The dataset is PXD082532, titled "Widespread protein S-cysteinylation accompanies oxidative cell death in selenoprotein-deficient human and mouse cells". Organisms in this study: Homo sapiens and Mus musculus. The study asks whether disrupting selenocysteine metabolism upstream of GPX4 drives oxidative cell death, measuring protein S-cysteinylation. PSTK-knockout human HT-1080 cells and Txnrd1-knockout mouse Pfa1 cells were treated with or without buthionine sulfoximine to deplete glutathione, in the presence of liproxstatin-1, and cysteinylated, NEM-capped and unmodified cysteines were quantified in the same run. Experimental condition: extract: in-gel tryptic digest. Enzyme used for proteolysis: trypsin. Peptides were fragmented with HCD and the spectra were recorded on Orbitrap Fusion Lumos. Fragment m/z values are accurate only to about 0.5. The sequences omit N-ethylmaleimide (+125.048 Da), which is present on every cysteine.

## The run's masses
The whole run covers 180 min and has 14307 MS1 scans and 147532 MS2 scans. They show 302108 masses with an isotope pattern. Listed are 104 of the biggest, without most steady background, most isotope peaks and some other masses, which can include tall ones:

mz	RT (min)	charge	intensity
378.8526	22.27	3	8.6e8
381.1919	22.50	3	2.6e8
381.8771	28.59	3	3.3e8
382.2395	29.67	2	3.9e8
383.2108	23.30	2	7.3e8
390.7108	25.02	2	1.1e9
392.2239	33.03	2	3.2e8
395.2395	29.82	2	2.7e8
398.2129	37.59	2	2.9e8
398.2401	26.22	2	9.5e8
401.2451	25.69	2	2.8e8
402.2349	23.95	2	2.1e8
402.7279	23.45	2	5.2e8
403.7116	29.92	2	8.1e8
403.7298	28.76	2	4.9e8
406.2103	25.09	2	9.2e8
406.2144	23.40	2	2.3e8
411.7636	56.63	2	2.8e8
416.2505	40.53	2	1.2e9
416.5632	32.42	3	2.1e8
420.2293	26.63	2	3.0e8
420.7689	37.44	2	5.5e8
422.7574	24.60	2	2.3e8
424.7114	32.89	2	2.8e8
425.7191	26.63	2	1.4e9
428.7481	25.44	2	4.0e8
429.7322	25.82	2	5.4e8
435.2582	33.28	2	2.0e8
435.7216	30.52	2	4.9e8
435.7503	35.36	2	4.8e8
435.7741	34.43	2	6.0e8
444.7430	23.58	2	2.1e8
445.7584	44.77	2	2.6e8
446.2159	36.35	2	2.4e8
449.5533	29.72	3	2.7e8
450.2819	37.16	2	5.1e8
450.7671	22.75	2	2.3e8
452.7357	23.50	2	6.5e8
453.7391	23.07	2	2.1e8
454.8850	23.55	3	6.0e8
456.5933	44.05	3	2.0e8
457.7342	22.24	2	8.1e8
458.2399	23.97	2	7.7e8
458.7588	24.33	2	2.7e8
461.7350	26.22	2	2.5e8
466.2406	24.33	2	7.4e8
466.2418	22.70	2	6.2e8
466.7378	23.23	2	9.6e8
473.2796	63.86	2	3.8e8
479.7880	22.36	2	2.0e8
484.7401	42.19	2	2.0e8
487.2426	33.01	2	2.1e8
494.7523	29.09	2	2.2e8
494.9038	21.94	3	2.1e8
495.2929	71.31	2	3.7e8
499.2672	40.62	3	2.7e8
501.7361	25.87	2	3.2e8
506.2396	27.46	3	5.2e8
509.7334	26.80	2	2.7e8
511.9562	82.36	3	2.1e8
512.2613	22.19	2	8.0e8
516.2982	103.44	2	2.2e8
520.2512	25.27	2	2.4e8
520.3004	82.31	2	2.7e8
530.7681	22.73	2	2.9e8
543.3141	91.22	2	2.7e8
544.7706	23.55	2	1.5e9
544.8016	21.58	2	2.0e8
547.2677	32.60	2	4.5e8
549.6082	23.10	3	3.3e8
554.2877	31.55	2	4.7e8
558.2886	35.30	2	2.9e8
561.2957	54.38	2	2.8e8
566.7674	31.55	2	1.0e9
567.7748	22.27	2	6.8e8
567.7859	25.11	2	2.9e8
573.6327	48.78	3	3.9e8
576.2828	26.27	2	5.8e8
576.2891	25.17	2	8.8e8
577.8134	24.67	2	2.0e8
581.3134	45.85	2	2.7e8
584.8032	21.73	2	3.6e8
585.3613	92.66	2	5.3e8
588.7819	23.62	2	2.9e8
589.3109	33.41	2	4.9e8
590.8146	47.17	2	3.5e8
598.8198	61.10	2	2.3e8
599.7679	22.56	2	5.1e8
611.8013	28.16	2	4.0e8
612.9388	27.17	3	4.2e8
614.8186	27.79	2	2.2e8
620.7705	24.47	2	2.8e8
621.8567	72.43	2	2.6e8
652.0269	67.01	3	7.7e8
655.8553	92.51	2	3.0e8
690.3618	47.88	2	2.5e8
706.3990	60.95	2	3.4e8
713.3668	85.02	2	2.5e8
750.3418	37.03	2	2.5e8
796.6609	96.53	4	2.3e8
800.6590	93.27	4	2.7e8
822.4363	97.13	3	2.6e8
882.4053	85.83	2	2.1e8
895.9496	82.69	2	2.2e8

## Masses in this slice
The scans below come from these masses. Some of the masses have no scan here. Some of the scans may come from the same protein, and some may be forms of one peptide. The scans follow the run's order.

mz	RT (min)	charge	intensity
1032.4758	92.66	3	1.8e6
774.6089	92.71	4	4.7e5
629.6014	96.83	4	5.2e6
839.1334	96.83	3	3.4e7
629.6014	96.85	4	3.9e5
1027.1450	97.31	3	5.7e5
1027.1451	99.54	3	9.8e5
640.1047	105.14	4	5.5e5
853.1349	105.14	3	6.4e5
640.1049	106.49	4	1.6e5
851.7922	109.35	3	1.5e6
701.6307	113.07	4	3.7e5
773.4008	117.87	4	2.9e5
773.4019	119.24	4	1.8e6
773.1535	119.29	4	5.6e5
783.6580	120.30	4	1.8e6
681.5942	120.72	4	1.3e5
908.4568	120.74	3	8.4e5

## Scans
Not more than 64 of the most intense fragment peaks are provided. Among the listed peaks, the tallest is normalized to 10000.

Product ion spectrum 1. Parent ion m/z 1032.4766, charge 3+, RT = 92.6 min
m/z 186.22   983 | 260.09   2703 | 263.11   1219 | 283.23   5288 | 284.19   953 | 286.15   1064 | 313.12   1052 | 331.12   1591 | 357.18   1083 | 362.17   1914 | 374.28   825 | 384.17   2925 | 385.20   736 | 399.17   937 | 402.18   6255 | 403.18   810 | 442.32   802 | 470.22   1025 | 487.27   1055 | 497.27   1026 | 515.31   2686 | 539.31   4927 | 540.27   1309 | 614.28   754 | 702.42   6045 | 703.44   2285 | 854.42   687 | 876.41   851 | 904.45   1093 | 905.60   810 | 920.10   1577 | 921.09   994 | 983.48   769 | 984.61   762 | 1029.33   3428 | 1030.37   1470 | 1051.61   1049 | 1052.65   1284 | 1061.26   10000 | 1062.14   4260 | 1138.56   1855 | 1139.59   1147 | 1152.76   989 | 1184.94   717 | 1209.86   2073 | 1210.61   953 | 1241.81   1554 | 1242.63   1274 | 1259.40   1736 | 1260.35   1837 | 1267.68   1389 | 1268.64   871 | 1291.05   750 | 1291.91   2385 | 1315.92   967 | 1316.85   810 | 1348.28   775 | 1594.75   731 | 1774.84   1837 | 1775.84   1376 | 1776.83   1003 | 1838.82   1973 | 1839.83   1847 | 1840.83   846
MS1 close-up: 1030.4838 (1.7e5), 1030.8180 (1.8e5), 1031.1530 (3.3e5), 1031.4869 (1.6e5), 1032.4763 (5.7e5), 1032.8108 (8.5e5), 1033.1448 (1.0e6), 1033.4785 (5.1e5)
Matched peaks: {"442.32": "y4", "539.31": "y5", "702.42": "y6", "904.45": "y8", "1051.61": "y9", "1138.56": "y10", "1267.68": "y11", "1594.75": "y13", "1838.82": "y15", "920.10": "y15++", "1061.26": "y18++", "1241.81": "y21++", "1291.05": "y22++", "260.09": "b3", "331.12": "b4", "402.18": "b5", "515.31": "b6", "614.28": "b7", "876.41": "b9", "313.12": "b4-H2O", "384.17": "b5-H2O", "497.27": "b6-H2O", "487.27": "a6", "385.20": "b5-H2O isotope", "403.18": "b5 isotope", "540.27": "y5 isotope", "703.44": "y6 isotope", "905.60": "y8 isotope", "1139.59": "y10 isotope", "1268.64": "y11 isotope", "1839.83": "y15 isotope"}
Proposed sequence: SGDAAIVDM[Oxidation]VPGKPM[Oxidation]CVESFSDYPPLGR 0.99
From: Elongation factor 1-alpha 1 (EEF1A1, P68104, Homo sapiens) (or a close relative)

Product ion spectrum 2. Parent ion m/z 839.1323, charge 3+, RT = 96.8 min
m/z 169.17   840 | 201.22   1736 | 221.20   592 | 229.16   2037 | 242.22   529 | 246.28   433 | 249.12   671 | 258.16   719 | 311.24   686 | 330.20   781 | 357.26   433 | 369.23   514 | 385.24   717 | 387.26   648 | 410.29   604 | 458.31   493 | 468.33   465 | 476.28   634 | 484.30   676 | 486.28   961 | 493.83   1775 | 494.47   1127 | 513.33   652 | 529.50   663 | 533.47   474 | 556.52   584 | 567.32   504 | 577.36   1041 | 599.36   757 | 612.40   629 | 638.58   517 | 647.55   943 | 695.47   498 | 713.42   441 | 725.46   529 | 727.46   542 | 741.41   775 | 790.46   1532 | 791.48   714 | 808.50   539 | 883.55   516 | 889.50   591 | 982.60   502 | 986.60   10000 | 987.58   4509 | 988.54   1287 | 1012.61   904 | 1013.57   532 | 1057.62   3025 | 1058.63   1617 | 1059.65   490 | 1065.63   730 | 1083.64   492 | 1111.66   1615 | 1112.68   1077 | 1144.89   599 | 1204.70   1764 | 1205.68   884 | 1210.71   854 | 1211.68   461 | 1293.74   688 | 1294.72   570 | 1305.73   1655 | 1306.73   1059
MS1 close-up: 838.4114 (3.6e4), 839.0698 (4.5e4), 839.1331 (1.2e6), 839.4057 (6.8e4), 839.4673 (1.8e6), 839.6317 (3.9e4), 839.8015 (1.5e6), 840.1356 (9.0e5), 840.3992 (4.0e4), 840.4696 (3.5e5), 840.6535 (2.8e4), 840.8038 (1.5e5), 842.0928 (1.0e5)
Matched peaks: {"246.28": "y2", "476.28": "y4", "577.36": "y5", "790.46": "y7", "889.50": "y8", "986.60": "y9", "493.83": "y9++", "1057.62": "y10", "529.50": "y10++", "1204.70": "y11", "1305.73": "y12", "229.16": "b2", "330.20": "b3", "387.26": "b4", "486.28": "b5", "599.36": "b6", "727.46": "b7", "1012.61": "b10", "1111.66": "b11", "556.52": "b11++", "1210.71": "b12", "357.26": "y3-H2O", "369.23": "b4-H2O", "468.33": "b5-H2O", "1293.74": "b13-H2O", "647.55": "b13-H2O++", "201.22": "a2", "1083.64": "a11", "791.48": "y7 isotope", "987.58": "y9 isotope", "1013.57": "b10 isotope", "1058.63": "y10 isotope", "1112.68": "b11 isotope", "1205.68": "y11 isotope", "1211.68": "b12 isotope", "1306.73": "y12 isotope"}
Proposed sequence: VETGVLKPGMVVTFAPVNVTTEVK 0.99
From: Elongation factor 1-alpha 1 (EEF1A1, P68104, Homo sapiens) (or a close relative)

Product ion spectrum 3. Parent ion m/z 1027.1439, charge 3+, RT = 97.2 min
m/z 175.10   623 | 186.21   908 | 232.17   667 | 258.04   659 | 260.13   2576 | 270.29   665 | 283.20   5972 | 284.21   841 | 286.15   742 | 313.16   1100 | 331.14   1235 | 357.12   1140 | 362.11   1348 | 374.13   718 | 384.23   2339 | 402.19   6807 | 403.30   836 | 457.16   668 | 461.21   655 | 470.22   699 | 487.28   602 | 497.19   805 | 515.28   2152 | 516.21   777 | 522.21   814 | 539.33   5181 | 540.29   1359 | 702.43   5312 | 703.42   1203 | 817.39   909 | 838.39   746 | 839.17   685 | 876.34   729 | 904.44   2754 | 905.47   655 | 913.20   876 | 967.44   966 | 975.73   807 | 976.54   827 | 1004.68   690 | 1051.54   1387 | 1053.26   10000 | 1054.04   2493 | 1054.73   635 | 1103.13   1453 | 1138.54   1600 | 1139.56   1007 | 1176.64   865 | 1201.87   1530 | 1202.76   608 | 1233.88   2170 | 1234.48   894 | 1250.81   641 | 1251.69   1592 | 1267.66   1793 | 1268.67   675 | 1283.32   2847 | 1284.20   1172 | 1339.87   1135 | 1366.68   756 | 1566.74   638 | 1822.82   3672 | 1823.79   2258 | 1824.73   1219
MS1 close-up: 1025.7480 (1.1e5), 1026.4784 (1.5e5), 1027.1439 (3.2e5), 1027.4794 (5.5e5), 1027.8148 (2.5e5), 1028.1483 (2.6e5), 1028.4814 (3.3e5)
Relative to scan 1, this peptide measures about 16.00 Da lighter. Recurring here: scan 1's b6, b9, y5, y6, y8, y9, y10 and y11. Moved by the same mass, divided by the ion's charge: that scan's y15 to 1822.82, y18++ to 1053.26, y21++ to 1233.88, y22++ to 1283.32.
Matched peaks: {"175.10": "y1", "232.17": "y2", "539.33": "y5", "270.29": "y5++", "702.43": "y6", "817.39": "y7", "904.44": "y8", "1051.54": "y9", "1138.54": "y10", "1267.66": "y11", "1366.68": "y12", "1822.82": "y15", "975.73": "y16++", "1004.68": "y17++", "1053.26": "y18++", "1233.88": "y21++", "1283.32": "y22++", "1339.87": "y23++", "260.13": "b3", "331.14": "b4", "402.19": "b5", "515.28": "b6", "876.34": "b9", "313.16": "b4-H2O", "384.23": "b5-H2O", "497.19": "b6-H2O", "374.13": "a5", "487.28": "a6", "967.44": "y16-NH3++ or y16-H2O++", "403.30": "b5 isotope", "516.21": "b6 isotope", "540.29": "y5 isotope", "703.42": "y6 isotope", "905.47": "y8 isotope", "1139.56": "y10 isotope", "1268.67": "y11 isotope", "1823.79": "y15 isotope"}
Proposed sequence: SGDAAIVDM[Oxidation]VPGKPMCVESFSDYPPLGR 0.99
From: Elongation factor 1-alpha 1 (EEF1A1, P68104, Homo sapiens) (or a close relative)

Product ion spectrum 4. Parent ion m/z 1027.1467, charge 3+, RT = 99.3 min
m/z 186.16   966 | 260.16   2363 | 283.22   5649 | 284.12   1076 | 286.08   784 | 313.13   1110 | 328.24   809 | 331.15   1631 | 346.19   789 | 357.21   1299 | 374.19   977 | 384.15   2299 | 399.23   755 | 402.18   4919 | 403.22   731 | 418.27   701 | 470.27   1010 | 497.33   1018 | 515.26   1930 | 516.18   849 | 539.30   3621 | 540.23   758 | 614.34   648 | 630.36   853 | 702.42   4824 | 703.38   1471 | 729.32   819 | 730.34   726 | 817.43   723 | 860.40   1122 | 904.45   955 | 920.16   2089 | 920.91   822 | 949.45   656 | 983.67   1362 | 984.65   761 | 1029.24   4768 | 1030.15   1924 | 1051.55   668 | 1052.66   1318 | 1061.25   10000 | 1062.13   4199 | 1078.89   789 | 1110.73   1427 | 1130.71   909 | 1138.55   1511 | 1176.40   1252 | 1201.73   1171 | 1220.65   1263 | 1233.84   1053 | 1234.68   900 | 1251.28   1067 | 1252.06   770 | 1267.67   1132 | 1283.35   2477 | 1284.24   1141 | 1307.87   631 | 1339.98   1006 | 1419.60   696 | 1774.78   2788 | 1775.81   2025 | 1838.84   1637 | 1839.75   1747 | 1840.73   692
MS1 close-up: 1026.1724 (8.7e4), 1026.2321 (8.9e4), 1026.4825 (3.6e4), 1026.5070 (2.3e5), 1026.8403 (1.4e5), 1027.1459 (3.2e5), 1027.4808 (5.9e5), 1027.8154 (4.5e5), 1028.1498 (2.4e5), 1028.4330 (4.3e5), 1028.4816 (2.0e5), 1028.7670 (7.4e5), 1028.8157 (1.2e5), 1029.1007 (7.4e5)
The same precursor as scan 3, but 2 min later. A modification may sit on another residue here, which would move the fragments between the two sites. Recurring here: that scan's y7, y8, y9, y10, y11, y21++, y22++ and y23++.
Matched peaks: {"539.30": "y5", "702.42": "y6", "817.43": "y7", "904.45": "y8", "1051.55": "y9", "1138.55": "y10", "1267.67": "y11", "1838.84": "y15", "920.16": "y15++", "1061.25": "y18++", "1110.73": "y19++", "1176.40": "y20++", "1233.84": "y21++", "1283.35": "y22++", "1339.98": "y23++", "260.16": "b3", "331.15": "b4", "402.18": "b5", "515.26": "b6", "614.34": "b7", "729.32": "b8", "860.40": "b9", "328.24": "y3-NH3", "313.13": "b4-H2O", "384.15": "b5-H2O", "497.33": "b6-H2O", "374.19": "a5", "403.22": "b5 isotope", "516.18": "b6 isotope", "540.23": "y5 isotope", "703.38": "y6 isotope", "1839.75": "y15 isotope"}
Proposed sequence: SGDAAIVDMVPGKPM[Oxidation]CVESFSDYPPLGR 0.99
From: Elongation factor 1-alpha 1 (EEF1A1, P68104, Homo sapiens) (or a close relative)

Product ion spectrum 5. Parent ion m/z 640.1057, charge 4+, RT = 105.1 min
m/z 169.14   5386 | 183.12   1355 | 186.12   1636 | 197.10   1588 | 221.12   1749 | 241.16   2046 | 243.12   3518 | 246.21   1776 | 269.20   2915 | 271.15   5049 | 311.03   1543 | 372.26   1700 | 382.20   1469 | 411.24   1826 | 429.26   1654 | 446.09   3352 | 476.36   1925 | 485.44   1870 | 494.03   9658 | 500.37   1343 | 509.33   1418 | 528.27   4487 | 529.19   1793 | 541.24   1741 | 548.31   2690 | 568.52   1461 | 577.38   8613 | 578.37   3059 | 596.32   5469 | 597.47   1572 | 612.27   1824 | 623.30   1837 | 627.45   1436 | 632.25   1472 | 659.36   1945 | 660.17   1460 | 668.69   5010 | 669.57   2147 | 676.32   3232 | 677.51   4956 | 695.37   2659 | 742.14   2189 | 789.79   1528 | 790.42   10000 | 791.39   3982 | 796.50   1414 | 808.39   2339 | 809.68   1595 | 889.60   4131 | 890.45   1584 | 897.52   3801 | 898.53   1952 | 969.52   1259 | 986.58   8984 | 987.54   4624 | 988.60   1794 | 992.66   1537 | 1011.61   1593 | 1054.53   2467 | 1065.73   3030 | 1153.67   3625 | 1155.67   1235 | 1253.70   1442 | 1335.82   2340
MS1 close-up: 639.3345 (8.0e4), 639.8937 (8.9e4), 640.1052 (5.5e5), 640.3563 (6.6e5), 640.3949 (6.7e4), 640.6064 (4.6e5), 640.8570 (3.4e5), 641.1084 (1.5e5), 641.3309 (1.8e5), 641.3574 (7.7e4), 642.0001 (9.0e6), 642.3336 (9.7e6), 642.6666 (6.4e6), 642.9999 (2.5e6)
Relative to scan 2, the neutral mass is about 42.02 Da heavier. Shared peaks include scan 2's y2, y4, y5, y7, y8, y9 and y9++. Shifted by that mass: that scan's b2 to 271.15, b3 to 372.26, b4 to 429.26, b5 to 528.27, b10 to 1054.53.
Matched peaks: {"246.21": "y2", "476.36": "y4", "577.38": "y5", "676.32": "y6", "790.42": "y7", "889.60": "y8", "986.58": "y9", "494.03": "y9++", "271.15": "b2", "372.26": "b3", "429.26": "b4", "528.27": "b5", "1054.53": "b10", "1153.67": "b11", "677.51": "b13++", "659.36": "y6-NH3", "969.52": "y9-NH3", "411.24": "b4-H2O", "623.30": "b6-H2O", "742.14": "b14-H2O++", "243.12": "a2", "529.19": "b5 isotope", "578.37": "y5 isotope", "791.39": "y7 isotope", "890.45": "y8 isotope", "987.54": "y9 isotope"}
Proposed sequence: [Acetyl]-VETGVLKPGMVVTFAPVNVTTEVK 0.85
From: Elongation factor 1-alpha 1 (EEF1A1, P68104, Homo sapiens) (or a close relative)

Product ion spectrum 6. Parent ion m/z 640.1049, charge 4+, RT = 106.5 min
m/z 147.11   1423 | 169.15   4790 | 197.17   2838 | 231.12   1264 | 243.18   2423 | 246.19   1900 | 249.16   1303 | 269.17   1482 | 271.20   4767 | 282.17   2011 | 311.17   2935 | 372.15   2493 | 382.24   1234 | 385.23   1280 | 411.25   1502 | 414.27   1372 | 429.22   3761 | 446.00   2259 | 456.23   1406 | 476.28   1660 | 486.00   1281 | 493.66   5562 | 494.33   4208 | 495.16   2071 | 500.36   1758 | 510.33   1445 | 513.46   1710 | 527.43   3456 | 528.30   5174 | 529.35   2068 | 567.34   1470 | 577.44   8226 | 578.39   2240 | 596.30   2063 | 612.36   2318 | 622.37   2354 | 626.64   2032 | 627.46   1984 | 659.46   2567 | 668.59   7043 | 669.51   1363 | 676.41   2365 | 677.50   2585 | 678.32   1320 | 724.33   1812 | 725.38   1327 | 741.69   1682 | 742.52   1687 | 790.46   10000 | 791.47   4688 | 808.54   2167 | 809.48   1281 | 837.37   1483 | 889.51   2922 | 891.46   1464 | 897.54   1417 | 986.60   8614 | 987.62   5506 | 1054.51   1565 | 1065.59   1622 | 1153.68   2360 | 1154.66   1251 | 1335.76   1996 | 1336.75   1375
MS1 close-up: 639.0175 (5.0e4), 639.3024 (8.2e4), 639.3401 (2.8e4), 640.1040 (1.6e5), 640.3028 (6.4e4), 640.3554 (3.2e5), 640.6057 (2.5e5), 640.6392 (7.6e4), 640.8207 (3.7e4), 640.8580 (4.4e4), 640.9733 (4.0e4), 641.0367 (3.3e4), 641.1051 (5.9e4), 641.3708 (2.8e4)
Same precursor as scan 5. The peaks in common include that scan's b11, y2, y4, y5, y6, y7, y8 and y9.
Matched peaks: {"147.11": "y1", "246.19": "y2", "476.28": "y4", "577.44": "y5", "676.41": "y6", "790.46": "y7", "889.51": "y8", "986.60": "y9", "1065.59": "y20++", "271.20": "b2", "372.15": "b3", "429.22": "b4", "528.30": "b5", "385.23": "b7++", "1054.51": "b10", "1153.68": "b11", "411.25": "b4-H2O", "510.33": "b5-H2O", "1335.76": "b13-H2O", "668.59": "b13-H2O++", "243.18": "a2", "677.50": "b13++ or y19+++", "529.35": "b5 isotope", "578.39": "y5 isotope", "791.47": "y7 isotope", "987.62": "y9 isotope", "1154.66": "b11 isotope", "1336.75": "b13-H2O isotope"}
Proposed sequence: [Acetyl]-VETGVLKPGMVVTFAPVNVTTEVK 0.85
From: Elongation factor 1-alpha 1 (EEF1A1, P68104, Homo sapiens) (or a close relative)

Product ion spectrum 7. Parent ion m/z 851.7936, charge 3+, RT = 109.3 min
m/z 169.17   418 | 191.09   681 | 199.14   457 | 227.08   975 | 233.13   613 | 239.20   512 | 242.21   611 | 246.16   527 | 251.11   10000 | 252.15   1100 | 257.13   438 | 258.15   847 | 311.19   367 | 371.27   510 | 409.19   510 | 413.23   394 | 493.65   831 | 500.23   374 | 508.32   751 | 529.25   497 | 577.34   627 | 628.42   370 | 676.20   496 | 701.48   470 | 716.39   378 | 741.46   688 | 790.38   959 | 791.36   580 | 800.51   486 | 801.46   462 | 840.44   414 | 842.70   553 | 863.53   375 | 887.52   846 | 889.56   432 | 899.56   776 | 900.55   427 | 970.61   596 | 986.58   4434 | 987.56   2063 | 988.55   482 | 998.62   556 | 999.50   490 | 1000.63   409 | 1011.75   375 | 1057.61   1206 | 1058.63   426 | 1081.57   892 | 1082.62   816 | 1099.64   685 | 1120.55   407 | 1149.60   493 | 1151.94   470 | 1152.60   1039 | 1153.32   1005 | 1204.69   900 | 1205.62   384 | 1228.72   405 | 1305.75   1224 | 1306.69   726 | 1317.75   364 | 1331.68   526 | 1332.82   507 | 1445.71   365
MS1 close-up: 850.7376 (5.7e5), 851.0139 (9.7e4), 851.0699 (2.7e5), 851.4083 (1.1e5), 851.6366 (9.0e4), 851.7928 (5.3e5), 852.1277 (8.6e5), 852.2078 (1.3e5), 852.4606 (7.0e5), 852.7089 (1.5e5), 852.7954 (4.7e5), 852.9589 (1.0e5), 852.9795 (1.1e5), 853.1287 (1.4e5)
Compared with scan 2, the neutral mass is about 37.98 Da heavier. Recurring here: scan 2's y5, y7, y8, y9, y9++, y10, y11 and y12. Shifted by that mass: scan 2's b11 to 1149.60.
Matched peaks: {"246.16": "y2", "577.34": "y5", "790.38": "y7", "889.56": "y8", "986.58": "y9", "493.65": "y9++", "1057.61": "y10", "1204.69": "y11", "1305.75": "y12", "1152.60": "y22++", "251.11": "b2", "409.19": "b4", "508.32": "b5", "1149.60": "b11", "233.13": "b2-H2O", "1331.68": "b13-H2O", "1081.57": "b21-NH3++ or b21-H2O++", "791.36": "y7 isotope", "987.56": "y9 isotope", "1058.63": "y10 isotope", "1205.62": "y11 isotope", "1306.69": "y12 isotope", "1332.82": "b13-H2O isotope"}
Proposed sequence: VETGVLKPGM[Oxidation]VVTFAPVNVTTEVK + a sodium ion in place of a proton (+21.982 Da) (site open) 0.90
From: Elongation factor 1-alpha 1 (EEF1A1, P68104, Homo sapiens) (or a close relative)

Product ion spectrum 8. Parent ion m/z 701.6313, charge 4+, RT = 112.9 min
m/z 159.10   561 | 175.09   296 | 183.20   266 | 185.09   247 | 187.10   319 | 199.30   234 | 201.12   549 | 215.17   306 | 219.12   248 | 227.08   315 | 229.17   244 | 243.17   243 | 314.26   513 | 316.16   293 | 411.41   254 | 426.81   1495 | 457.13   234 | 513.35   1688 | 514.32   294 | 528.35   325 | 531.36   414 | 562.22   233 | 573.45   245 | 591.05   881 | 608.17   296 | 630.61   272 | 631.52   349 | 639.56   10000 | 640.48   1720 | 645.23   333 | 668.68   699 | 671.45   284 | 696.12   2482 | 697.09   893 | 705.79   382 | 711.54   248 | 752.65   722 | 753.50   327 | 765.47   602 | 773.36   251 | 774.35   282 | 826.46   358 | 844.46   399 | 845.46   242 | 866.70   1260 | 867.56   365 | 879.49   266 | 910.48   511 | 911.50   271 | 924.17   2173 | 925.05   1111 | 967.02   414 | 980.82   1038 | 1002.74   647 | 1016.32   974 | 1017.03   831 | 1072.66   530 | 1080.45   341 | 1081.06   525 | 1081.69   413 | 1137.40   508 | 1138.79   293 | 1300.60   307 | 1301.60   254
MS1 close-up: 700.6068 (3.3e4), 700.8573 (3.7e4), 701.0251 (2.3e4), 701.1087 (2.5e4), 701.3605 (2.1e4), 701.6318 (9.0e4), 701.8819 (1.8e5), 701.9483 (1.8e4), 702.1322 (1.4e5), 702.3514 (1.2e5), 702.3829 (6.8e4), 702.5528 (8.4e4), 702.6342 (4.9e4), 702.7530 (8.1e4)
Matched peaks: {"175.09": "y1", "513.35": "y4", "591.05": "y10++", "639.56": "y11++", "696.12": "y12++", "866.70": "y14++", "924.17": "y15++", "1016.32": "y17++", "159.10": "b2", "531.36": "b6", "773.36": "b8", "844.46": "b9", "1072.66": "b11", "1300.60": "b12", "980.82": "y16++ or b18-H2O++", "514.32": "y4 isotope", "845.46": "b9 isotope", "1301.60": "b12 isotope"}
Proposed sequence: ASGTTLLEALDCILPPTRPTDKPLR 0.99
From: Elongation factor 1-alpha 1 (EEF1A1, P68104, Homo sapiens) (or a close relative)

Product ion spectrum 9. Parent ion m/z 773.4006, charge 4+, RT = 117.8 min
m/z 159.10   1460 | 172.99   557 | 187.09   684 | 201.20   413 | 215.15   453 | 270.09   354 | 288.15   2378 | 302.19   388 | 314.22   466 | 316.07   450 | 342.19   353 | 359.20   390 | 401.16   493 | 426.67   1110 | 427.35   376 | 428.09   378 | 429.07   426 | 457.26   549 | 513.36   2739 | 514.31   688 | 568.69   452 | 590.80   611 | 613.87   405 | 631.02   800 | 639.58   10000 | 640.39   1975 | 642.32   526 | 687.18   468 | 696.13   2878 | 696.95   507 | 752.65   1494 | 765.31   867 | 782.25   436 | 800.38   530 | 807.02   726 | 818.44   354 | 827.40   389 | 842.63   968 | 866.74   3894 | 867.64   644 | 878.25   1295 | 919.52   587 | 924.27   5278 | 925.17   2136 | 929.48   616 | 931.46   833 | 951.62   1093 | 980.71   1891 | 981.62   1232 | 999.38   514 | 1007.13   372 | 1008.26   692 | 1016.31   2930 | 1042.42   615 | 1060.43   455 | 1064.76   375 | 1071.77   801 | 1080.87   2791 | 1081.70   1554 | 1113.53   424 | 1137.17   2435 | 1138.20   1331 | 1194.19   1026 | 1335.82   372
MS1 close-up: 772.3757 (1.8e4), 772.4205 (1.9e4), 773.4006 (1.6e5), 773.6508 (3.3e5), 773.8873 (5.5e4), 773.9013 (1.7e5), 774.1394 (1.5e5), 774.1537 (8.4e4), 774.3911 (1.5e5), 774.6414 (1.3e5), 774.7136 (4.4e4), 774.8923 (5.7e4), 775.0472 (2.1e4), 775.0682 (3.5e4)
Compared with scan 8, this peptide measures about 287.08 Da heavier. Recurring here: scan 8's y4, y11++, y12++, y14++, y15++ and y17++. Moved by the same mass: that scan's b6 to 818.44 (b9 here), b8 to 1060.43 (b11 here).
Matched peaks: {"513.36": "y4", "639.58": "y11++", "696.13": "y12++", "866.74": "y14++", "924.27": "y15++", "980.71": "y16++", "1016.31": "y17++", "1080.87": "y18++", "1137.17": "y19++", "172.99": "b2", "359.20": "b4", "818.44": "b9", "931.46": "b10", "1060.43": "b11", "1071.77": "y18-H2O++", "342.19": "b4-NH3", "428.09": "b5-H2O", "429.07": "b5-NH3", "800.38": "b9-H2O", "1042.42": "b11-H2O", "1113.53": "b12-H2O", "288.15": "y2 or b3", "752.65": "y13++ or y19-H2O+++", "514.31": "y4 isotope"}
Proposed sequence: DGN[Deamidated]ASGTTLLEALDCILPPTRPTDKPLR 0.90
From: Elongation factor 1-alpha 1 (EEF1A1, P68104, Homo sapiens) (or a close relative)

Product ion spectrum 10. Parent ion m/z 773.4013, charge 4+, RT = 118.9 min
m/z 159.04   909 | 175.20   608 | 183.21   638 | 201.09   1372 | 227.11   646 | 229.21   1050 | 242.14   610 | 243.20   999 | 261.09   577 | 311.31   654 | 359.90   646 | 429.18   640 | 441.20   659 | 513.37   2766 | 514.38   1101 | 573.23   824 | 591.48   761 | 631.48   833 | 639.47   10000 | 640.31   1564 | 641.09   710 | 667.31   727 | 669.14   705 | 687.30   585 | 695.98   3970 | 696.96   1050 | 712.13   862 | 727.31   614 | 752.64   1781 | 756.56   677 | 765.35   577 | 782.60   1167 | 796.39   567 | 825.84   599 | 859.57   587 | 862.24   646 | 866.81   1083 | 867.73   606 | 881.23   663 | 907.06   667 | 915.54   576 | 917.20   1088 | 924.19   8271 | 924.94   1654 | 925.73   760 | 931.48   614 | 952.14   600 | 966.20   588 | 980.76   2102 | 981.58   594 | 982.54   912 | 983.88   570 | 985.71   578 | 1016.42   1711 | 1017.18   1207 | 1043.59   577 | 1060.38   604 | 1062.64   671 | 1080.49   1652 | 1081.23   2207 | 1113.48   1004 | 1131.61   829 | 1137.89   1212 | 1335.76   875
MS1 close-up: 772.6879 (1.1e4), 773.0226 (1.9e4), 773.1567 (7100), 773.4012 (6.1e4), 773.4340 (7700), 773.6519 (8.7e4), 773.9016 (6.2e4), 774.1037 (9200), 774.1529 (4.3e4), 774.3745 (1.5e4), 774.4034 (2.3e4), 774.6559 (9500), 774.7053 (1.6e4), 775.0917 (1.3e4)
Same precursor as scan 9. Recurring here: that scan's y4, y11++, y12++, y14++, y15++, y16++, y17++ and y18++.
Matched peaks: {"175.20": "y1", "513.37": "y4", "982.54": "y8", "639.47": "y11++", "695.98": "y12++", "866.81": "y14++", "924.19": "y15++", "980.76": "y16++", "1016.42": "y17++", "1080.49": "y18++", "931.48": "b10", "1060.38": "b11", "1131.61": "b12", "429.18": "b5-NH3", "687.30": "b8-H2O", "1043.59": "b11-NH3", "1113.48": "b12-H2O", "752.64": "y13++ or y19-H2O+++", "514.38": "y4 isotope"}
Proposed sequence: DGN[Deamidated]ASGTTLLEALDCILPPTRPTDKPLR 0.70
From: Elongation factor 1-alpha 1 (EEF1A1, P68104, Homo sapiens) (or a close relative), if the peptide is right

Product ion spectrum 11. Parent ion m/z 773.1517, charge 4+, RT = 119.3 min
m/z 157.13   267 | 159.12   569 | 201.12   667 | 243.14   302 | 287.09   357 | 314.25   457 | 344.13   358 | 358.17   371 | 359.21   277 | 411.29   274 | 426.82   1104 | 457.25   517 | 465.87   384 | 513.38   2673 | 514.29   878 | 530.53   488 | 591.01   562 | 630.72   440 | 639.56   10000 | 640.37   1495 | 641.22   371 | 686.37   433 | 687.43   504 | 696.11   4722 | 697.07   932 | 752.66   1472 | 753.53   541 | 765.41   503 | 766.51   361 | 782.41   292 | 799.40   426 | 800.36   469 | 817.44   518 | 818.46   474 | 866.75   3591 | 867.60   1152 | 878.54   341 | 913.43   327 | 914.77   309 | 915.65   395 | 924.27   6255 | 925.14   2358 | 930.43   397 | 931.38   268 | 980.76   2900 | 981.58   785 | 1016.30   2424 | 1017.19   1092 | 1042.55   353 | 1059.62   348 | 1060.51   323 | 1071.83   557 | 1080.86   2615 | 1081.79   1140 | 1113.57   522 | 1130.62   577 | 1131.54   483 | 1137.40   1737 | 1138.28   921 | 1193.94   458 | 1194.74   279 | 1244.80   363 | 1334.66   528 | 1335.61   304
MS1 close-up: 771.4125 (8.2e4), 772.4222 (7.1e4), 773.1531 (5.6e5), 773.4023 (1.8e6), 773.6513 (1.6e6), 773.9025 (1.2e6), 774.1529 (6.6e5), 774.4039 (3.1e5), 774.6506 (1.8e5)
Against scan 9, this peptide measures about 1.00 Da lighter. Recurring here: scan 9's y11++, y12++, y14++, y15++, y16++, y17++, y18++ and y19++.
Matched peaks: {"513.38": "y4", "591.01": "y10++", "639.56": "y11++", "696.11": "y12++", "866.75": "y14++", "924.27": "y15++", "980.76": "y16++", "1016.30": "y17++", "1080.86": "y18++", "1137.40": "y19++", "1193.94": "y20++", "287.09": "b3", "358.17": "b4", "817.44": "b9", "930.43": "b10", "1059.62": "b11", "1130.62": "b12", "157.13": "y1-H2O", "686.37": "b8-H2O", "799.40": "b9-H2O", "800.36": "b9-NH3", "913.43": "b10-NH3", "1042.55": "b11-NH3", "1113.57": "b12-NH3", "752.66": "y13++ or y19-H2O+++", "514.29": "y4 isotope", "931.38": "b10 isotope", "1131.54": "b12 isotope"}
Proposed sequence: DGNASGTTLLEALDCILPPTRPTDKPLR 0.99
From: Elongation factor 1-alpha 1 (EEF1A1, P68104, Homo sapiens) (or a close relative)

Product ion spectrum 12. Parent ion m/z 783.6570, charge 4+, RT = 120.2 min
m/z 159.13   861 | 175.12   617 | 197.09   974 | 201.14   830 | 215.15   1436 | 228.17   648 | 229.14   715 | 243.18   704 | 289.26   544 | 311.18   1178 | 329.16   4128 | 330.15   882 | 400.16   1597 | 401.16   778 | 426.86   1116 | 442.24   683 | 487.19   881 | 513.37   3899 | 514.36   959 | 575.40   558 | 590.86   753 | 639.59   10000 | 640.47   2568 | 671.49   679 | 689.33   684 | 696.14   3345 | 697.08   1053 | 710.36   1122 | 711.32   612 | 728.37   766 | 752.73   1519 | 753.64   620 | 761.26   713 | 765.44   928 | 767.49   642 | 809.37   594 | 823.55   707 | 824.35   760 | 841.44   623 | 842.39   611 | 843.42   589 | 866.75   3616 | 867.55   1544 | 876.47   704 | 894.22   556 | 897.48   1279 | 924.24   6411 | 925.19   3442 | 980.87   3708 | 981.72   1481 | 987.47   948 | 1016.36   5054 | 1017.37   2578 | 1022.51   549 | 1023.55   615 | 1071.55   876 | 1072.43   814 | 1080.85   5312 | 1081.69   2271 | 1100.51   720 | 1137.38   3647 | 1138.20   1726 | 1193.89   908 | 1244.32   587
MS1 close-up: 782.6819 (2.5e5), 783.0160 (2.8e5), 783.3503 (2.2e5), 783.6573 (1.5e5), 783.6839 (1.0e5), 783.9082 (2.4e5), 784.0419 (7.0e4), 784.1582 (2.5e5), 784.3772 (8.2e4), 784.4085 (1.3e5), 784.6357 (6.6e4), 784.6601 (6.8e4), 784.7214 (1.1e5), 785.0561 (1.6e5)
Compared with scan 11, this peptide measures about 42.02 Da heavier. Recurring here: that scan's y12++, y14++, y15++, y16++, y17++, y18++, y19++ and y20++. Moved by the same mass: that scan's b3 to 329.16, b4 to 400.16.
Matched peaks: {"175.12": "y1", "513.37": "y4", "590.86": "y10++", "639.59": "y11++", "696.14": "y12++", "866.75": "y14++", "924.24": "y15++", "980.87": "y16++", "1016.36": "y17++", "1080.85": "y18++", "1137.38": "y19++", "1193.89": "y20++", "215.15": "b2", "329.16": "b3", "400.16": "b4", "487.19": "b5", "1071.55": "y18-H2O++", "197.09": "b2-H2O", "311.18": "b3-H2O", "728.37": "b8-H2O", "841.44": "b9-H2O", "752.73": "y13++ or y19-H2O+++", "514.36": "y4 isotope"}
Proposed sequence: [Acetyl]-DGNASGTTLLEALDCILPPTRPTDKPLR 0.80
From: Elongation factor 1-alpha 1 (EEF1A1, P68104, Homo sapiens) (or a close relative), if the peptide is right

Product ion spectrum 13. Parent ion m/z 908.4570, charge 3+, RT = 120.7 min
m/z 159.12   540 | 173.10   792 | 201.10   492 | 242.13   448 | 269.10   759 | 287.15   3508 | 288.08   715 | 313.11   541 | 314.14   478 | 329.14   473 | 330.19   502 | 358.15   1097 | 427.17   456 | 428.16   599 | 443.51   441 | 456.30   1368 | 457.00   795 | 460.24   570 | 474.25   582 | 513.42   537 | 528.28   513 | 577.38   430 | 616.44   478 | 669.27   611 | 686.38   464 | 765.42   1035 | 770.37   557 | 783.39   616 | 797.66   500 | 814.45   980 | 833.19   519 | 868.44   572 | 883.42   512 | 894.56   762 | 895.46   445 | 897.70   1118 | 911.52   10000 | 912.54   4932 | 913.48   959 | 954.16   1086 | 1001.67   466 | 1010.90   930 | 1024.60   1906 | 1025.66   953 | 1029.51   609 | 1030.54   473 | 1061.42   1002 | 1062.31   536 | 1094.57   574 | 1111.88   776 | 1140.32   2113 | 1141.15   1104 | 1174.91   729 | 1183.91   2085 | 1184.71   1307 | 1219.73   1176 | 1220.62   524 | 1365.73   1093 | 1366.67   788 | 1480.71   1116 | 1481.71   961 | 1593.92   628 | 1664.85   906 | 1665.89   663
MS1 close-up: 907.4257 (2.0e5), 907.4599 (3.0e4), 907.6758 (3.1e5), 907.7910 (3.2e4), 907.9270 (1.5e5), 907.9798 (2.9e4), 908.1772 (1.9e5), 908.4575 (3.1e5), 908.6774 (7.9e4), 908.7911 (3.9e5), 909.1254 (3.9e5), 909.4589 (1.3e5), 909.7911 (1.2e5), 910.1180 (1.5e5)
Against scan 11, the neutral mass is about 366.23 Da lighter. The peaks in common include that scan's b3 and b4. Moved by the same mass, divided by the ion's charge: scan 11's y11++ to 456.30 (y8++ here), y16++ to 797.66 (y13++ here), y17++ to 833.19 (y14++ here), y18++ to 897.70 (y15++ here), y19++ to 954.16 (y16++ here).
Matched peaks: {"460.24": "y4", "616.44": "y5", "814.45": "y7", "911.52": "y8", "456.30": "y8++", "1024.60": "y9", "1365.73": "y11", "1480.71": "y12", "1593.92": "y13", "797.66": "y13++", "1664.85": "y14", "833.19": "y14++", "897.70": "y15++", "954.16": "y16++", "1010.90": "y17++", "1061.42": "y18++", "1111.88": "y19++", "1140.32": "y20++", "1183.91": "y21++", "173.10": "b2", "287.15": "b3", "358.15": "b4", "894.56": "y8-NH3", "1001.67": "y17-H2O++", "269.10": "b3-H2O", "427.17": "b5-H2O", "428.16": "b5-NH3", "686.38": "b8-H2O", "330.19": "a4", "474.25": "a6", "895.46": "y8-NH3 isotope", "912.54": "y8 isotope", "1025.66": "y9 isotope", "1366.67": "y11 isotope", "1481.71": "y12 isotope", "1665.89": "y14 isotope"}
Proposed sequence: DGNASGTTLLEALDCILPPTRPTDK 0.99
From: Elongation factor 1-alpha 1 (EEF1A1, P68104, Homo sapiens) (or a close relative)

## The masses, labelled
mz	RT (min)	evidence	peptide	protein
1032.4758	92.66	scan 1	SGDAAIVDM[Oxidation]VPGKPM[Oxidation]CVESFSDYPPLGR	EEF1A1 (or a close relative)
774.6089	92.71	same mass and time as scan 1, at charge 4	SGDAAIVDM[Oxidation]VPGKPM[Oxidation]CVESFSDYPPLGR	EEF1A1 (or a close relative)
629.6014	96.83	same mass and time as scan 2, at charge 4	VETGVLKPGMVVTFAPVNVTTEVK	EEF1A1 (or a close relative)
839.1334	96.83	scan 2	VETGVLKPGMVVTFAPVNVTTEVK	EEF1A1 (or a close relative)
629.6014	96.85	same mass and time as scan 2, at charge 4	VETGVLKPGMVVTFAPVNVTTEVK	EEF1A1 (or a close relative)
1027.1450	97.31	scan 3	SGDAAIVDM[Oxidation]VPGKPMCVESFSDYPPLGR	EEF1A1 (or a close relative)
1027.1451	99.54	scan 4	SGDAAIVDMVPGKPM[Oxidation]CVESFSDYPPLGR	EEF1A1 (or a close relative)
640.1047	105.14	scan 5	[Acetyl]-VETGVLKPGMVVTFAPVNVTTEVK	EEF1A1 (or a close relative)
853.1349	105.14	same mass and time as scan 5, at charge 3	[Acetyl]-VETGVLKPGMVVTFAPVNVTTEVK	EEF1A1 (or a close relative)
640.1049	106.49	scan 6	[Acetyl]-VETGVLKPGMVVTFAPVNVTTEVK	EEF1A1 (or a close relative)
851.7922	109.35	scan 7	VETGVLKPGM[Oxidation]VVTFAPVNVTTEVK and a sodium ion in place of a proton (+21.982 Da), position not fixed by the fragments	EEF1A1 (or a close relative)
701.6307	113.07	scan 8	ASGTTLLEALDCILPPTRPTDKPLR	EEF1A1 (or a close relative)
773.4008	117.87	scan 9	DGN[Deamidated]ASGTTLLEALDCILPPTRPTDKPLR	EEF1A1 (or a close relative)
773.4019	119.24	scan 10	DGN[Deamidated]ASGTTLLEALDCILPPTRPTDKPLR (uncertain)	EEF1A1 (or a close relative), if the peptide is right
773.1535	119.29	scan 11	DGNASGTTLLEALDCILPPTRPTDKPLR	EEF1A1 (or a close relative)
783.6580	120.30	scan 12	[Acetyl]-DGNASGTTLLEALDCILPPTRPTDKPLR (uncertain)	EEF1A1 (or a close relative), if the peptide is right
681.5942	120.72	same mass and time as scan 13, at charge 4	DGNASGTTLLEALDCILPPTRPTDK	EEF1A1 (or a close relative)
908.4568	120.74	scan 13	DGNASGTTLLEALDCILPPTRPTDK	EEF1A1 (or a close relative)

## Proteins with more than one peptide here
- Scans 1, 2, 3, 4, 5, 6, 7, 8, 9, 11 and 13: 5 peptides of Elongation factor 1-alpha 1 (EEF1A1, P68104, Homo sapiens). These scans cover residues 220-247, 267-290 and 396-423 of its 462 residues. Each could also come from a close relative. Scans 10 and 12 may belong here too.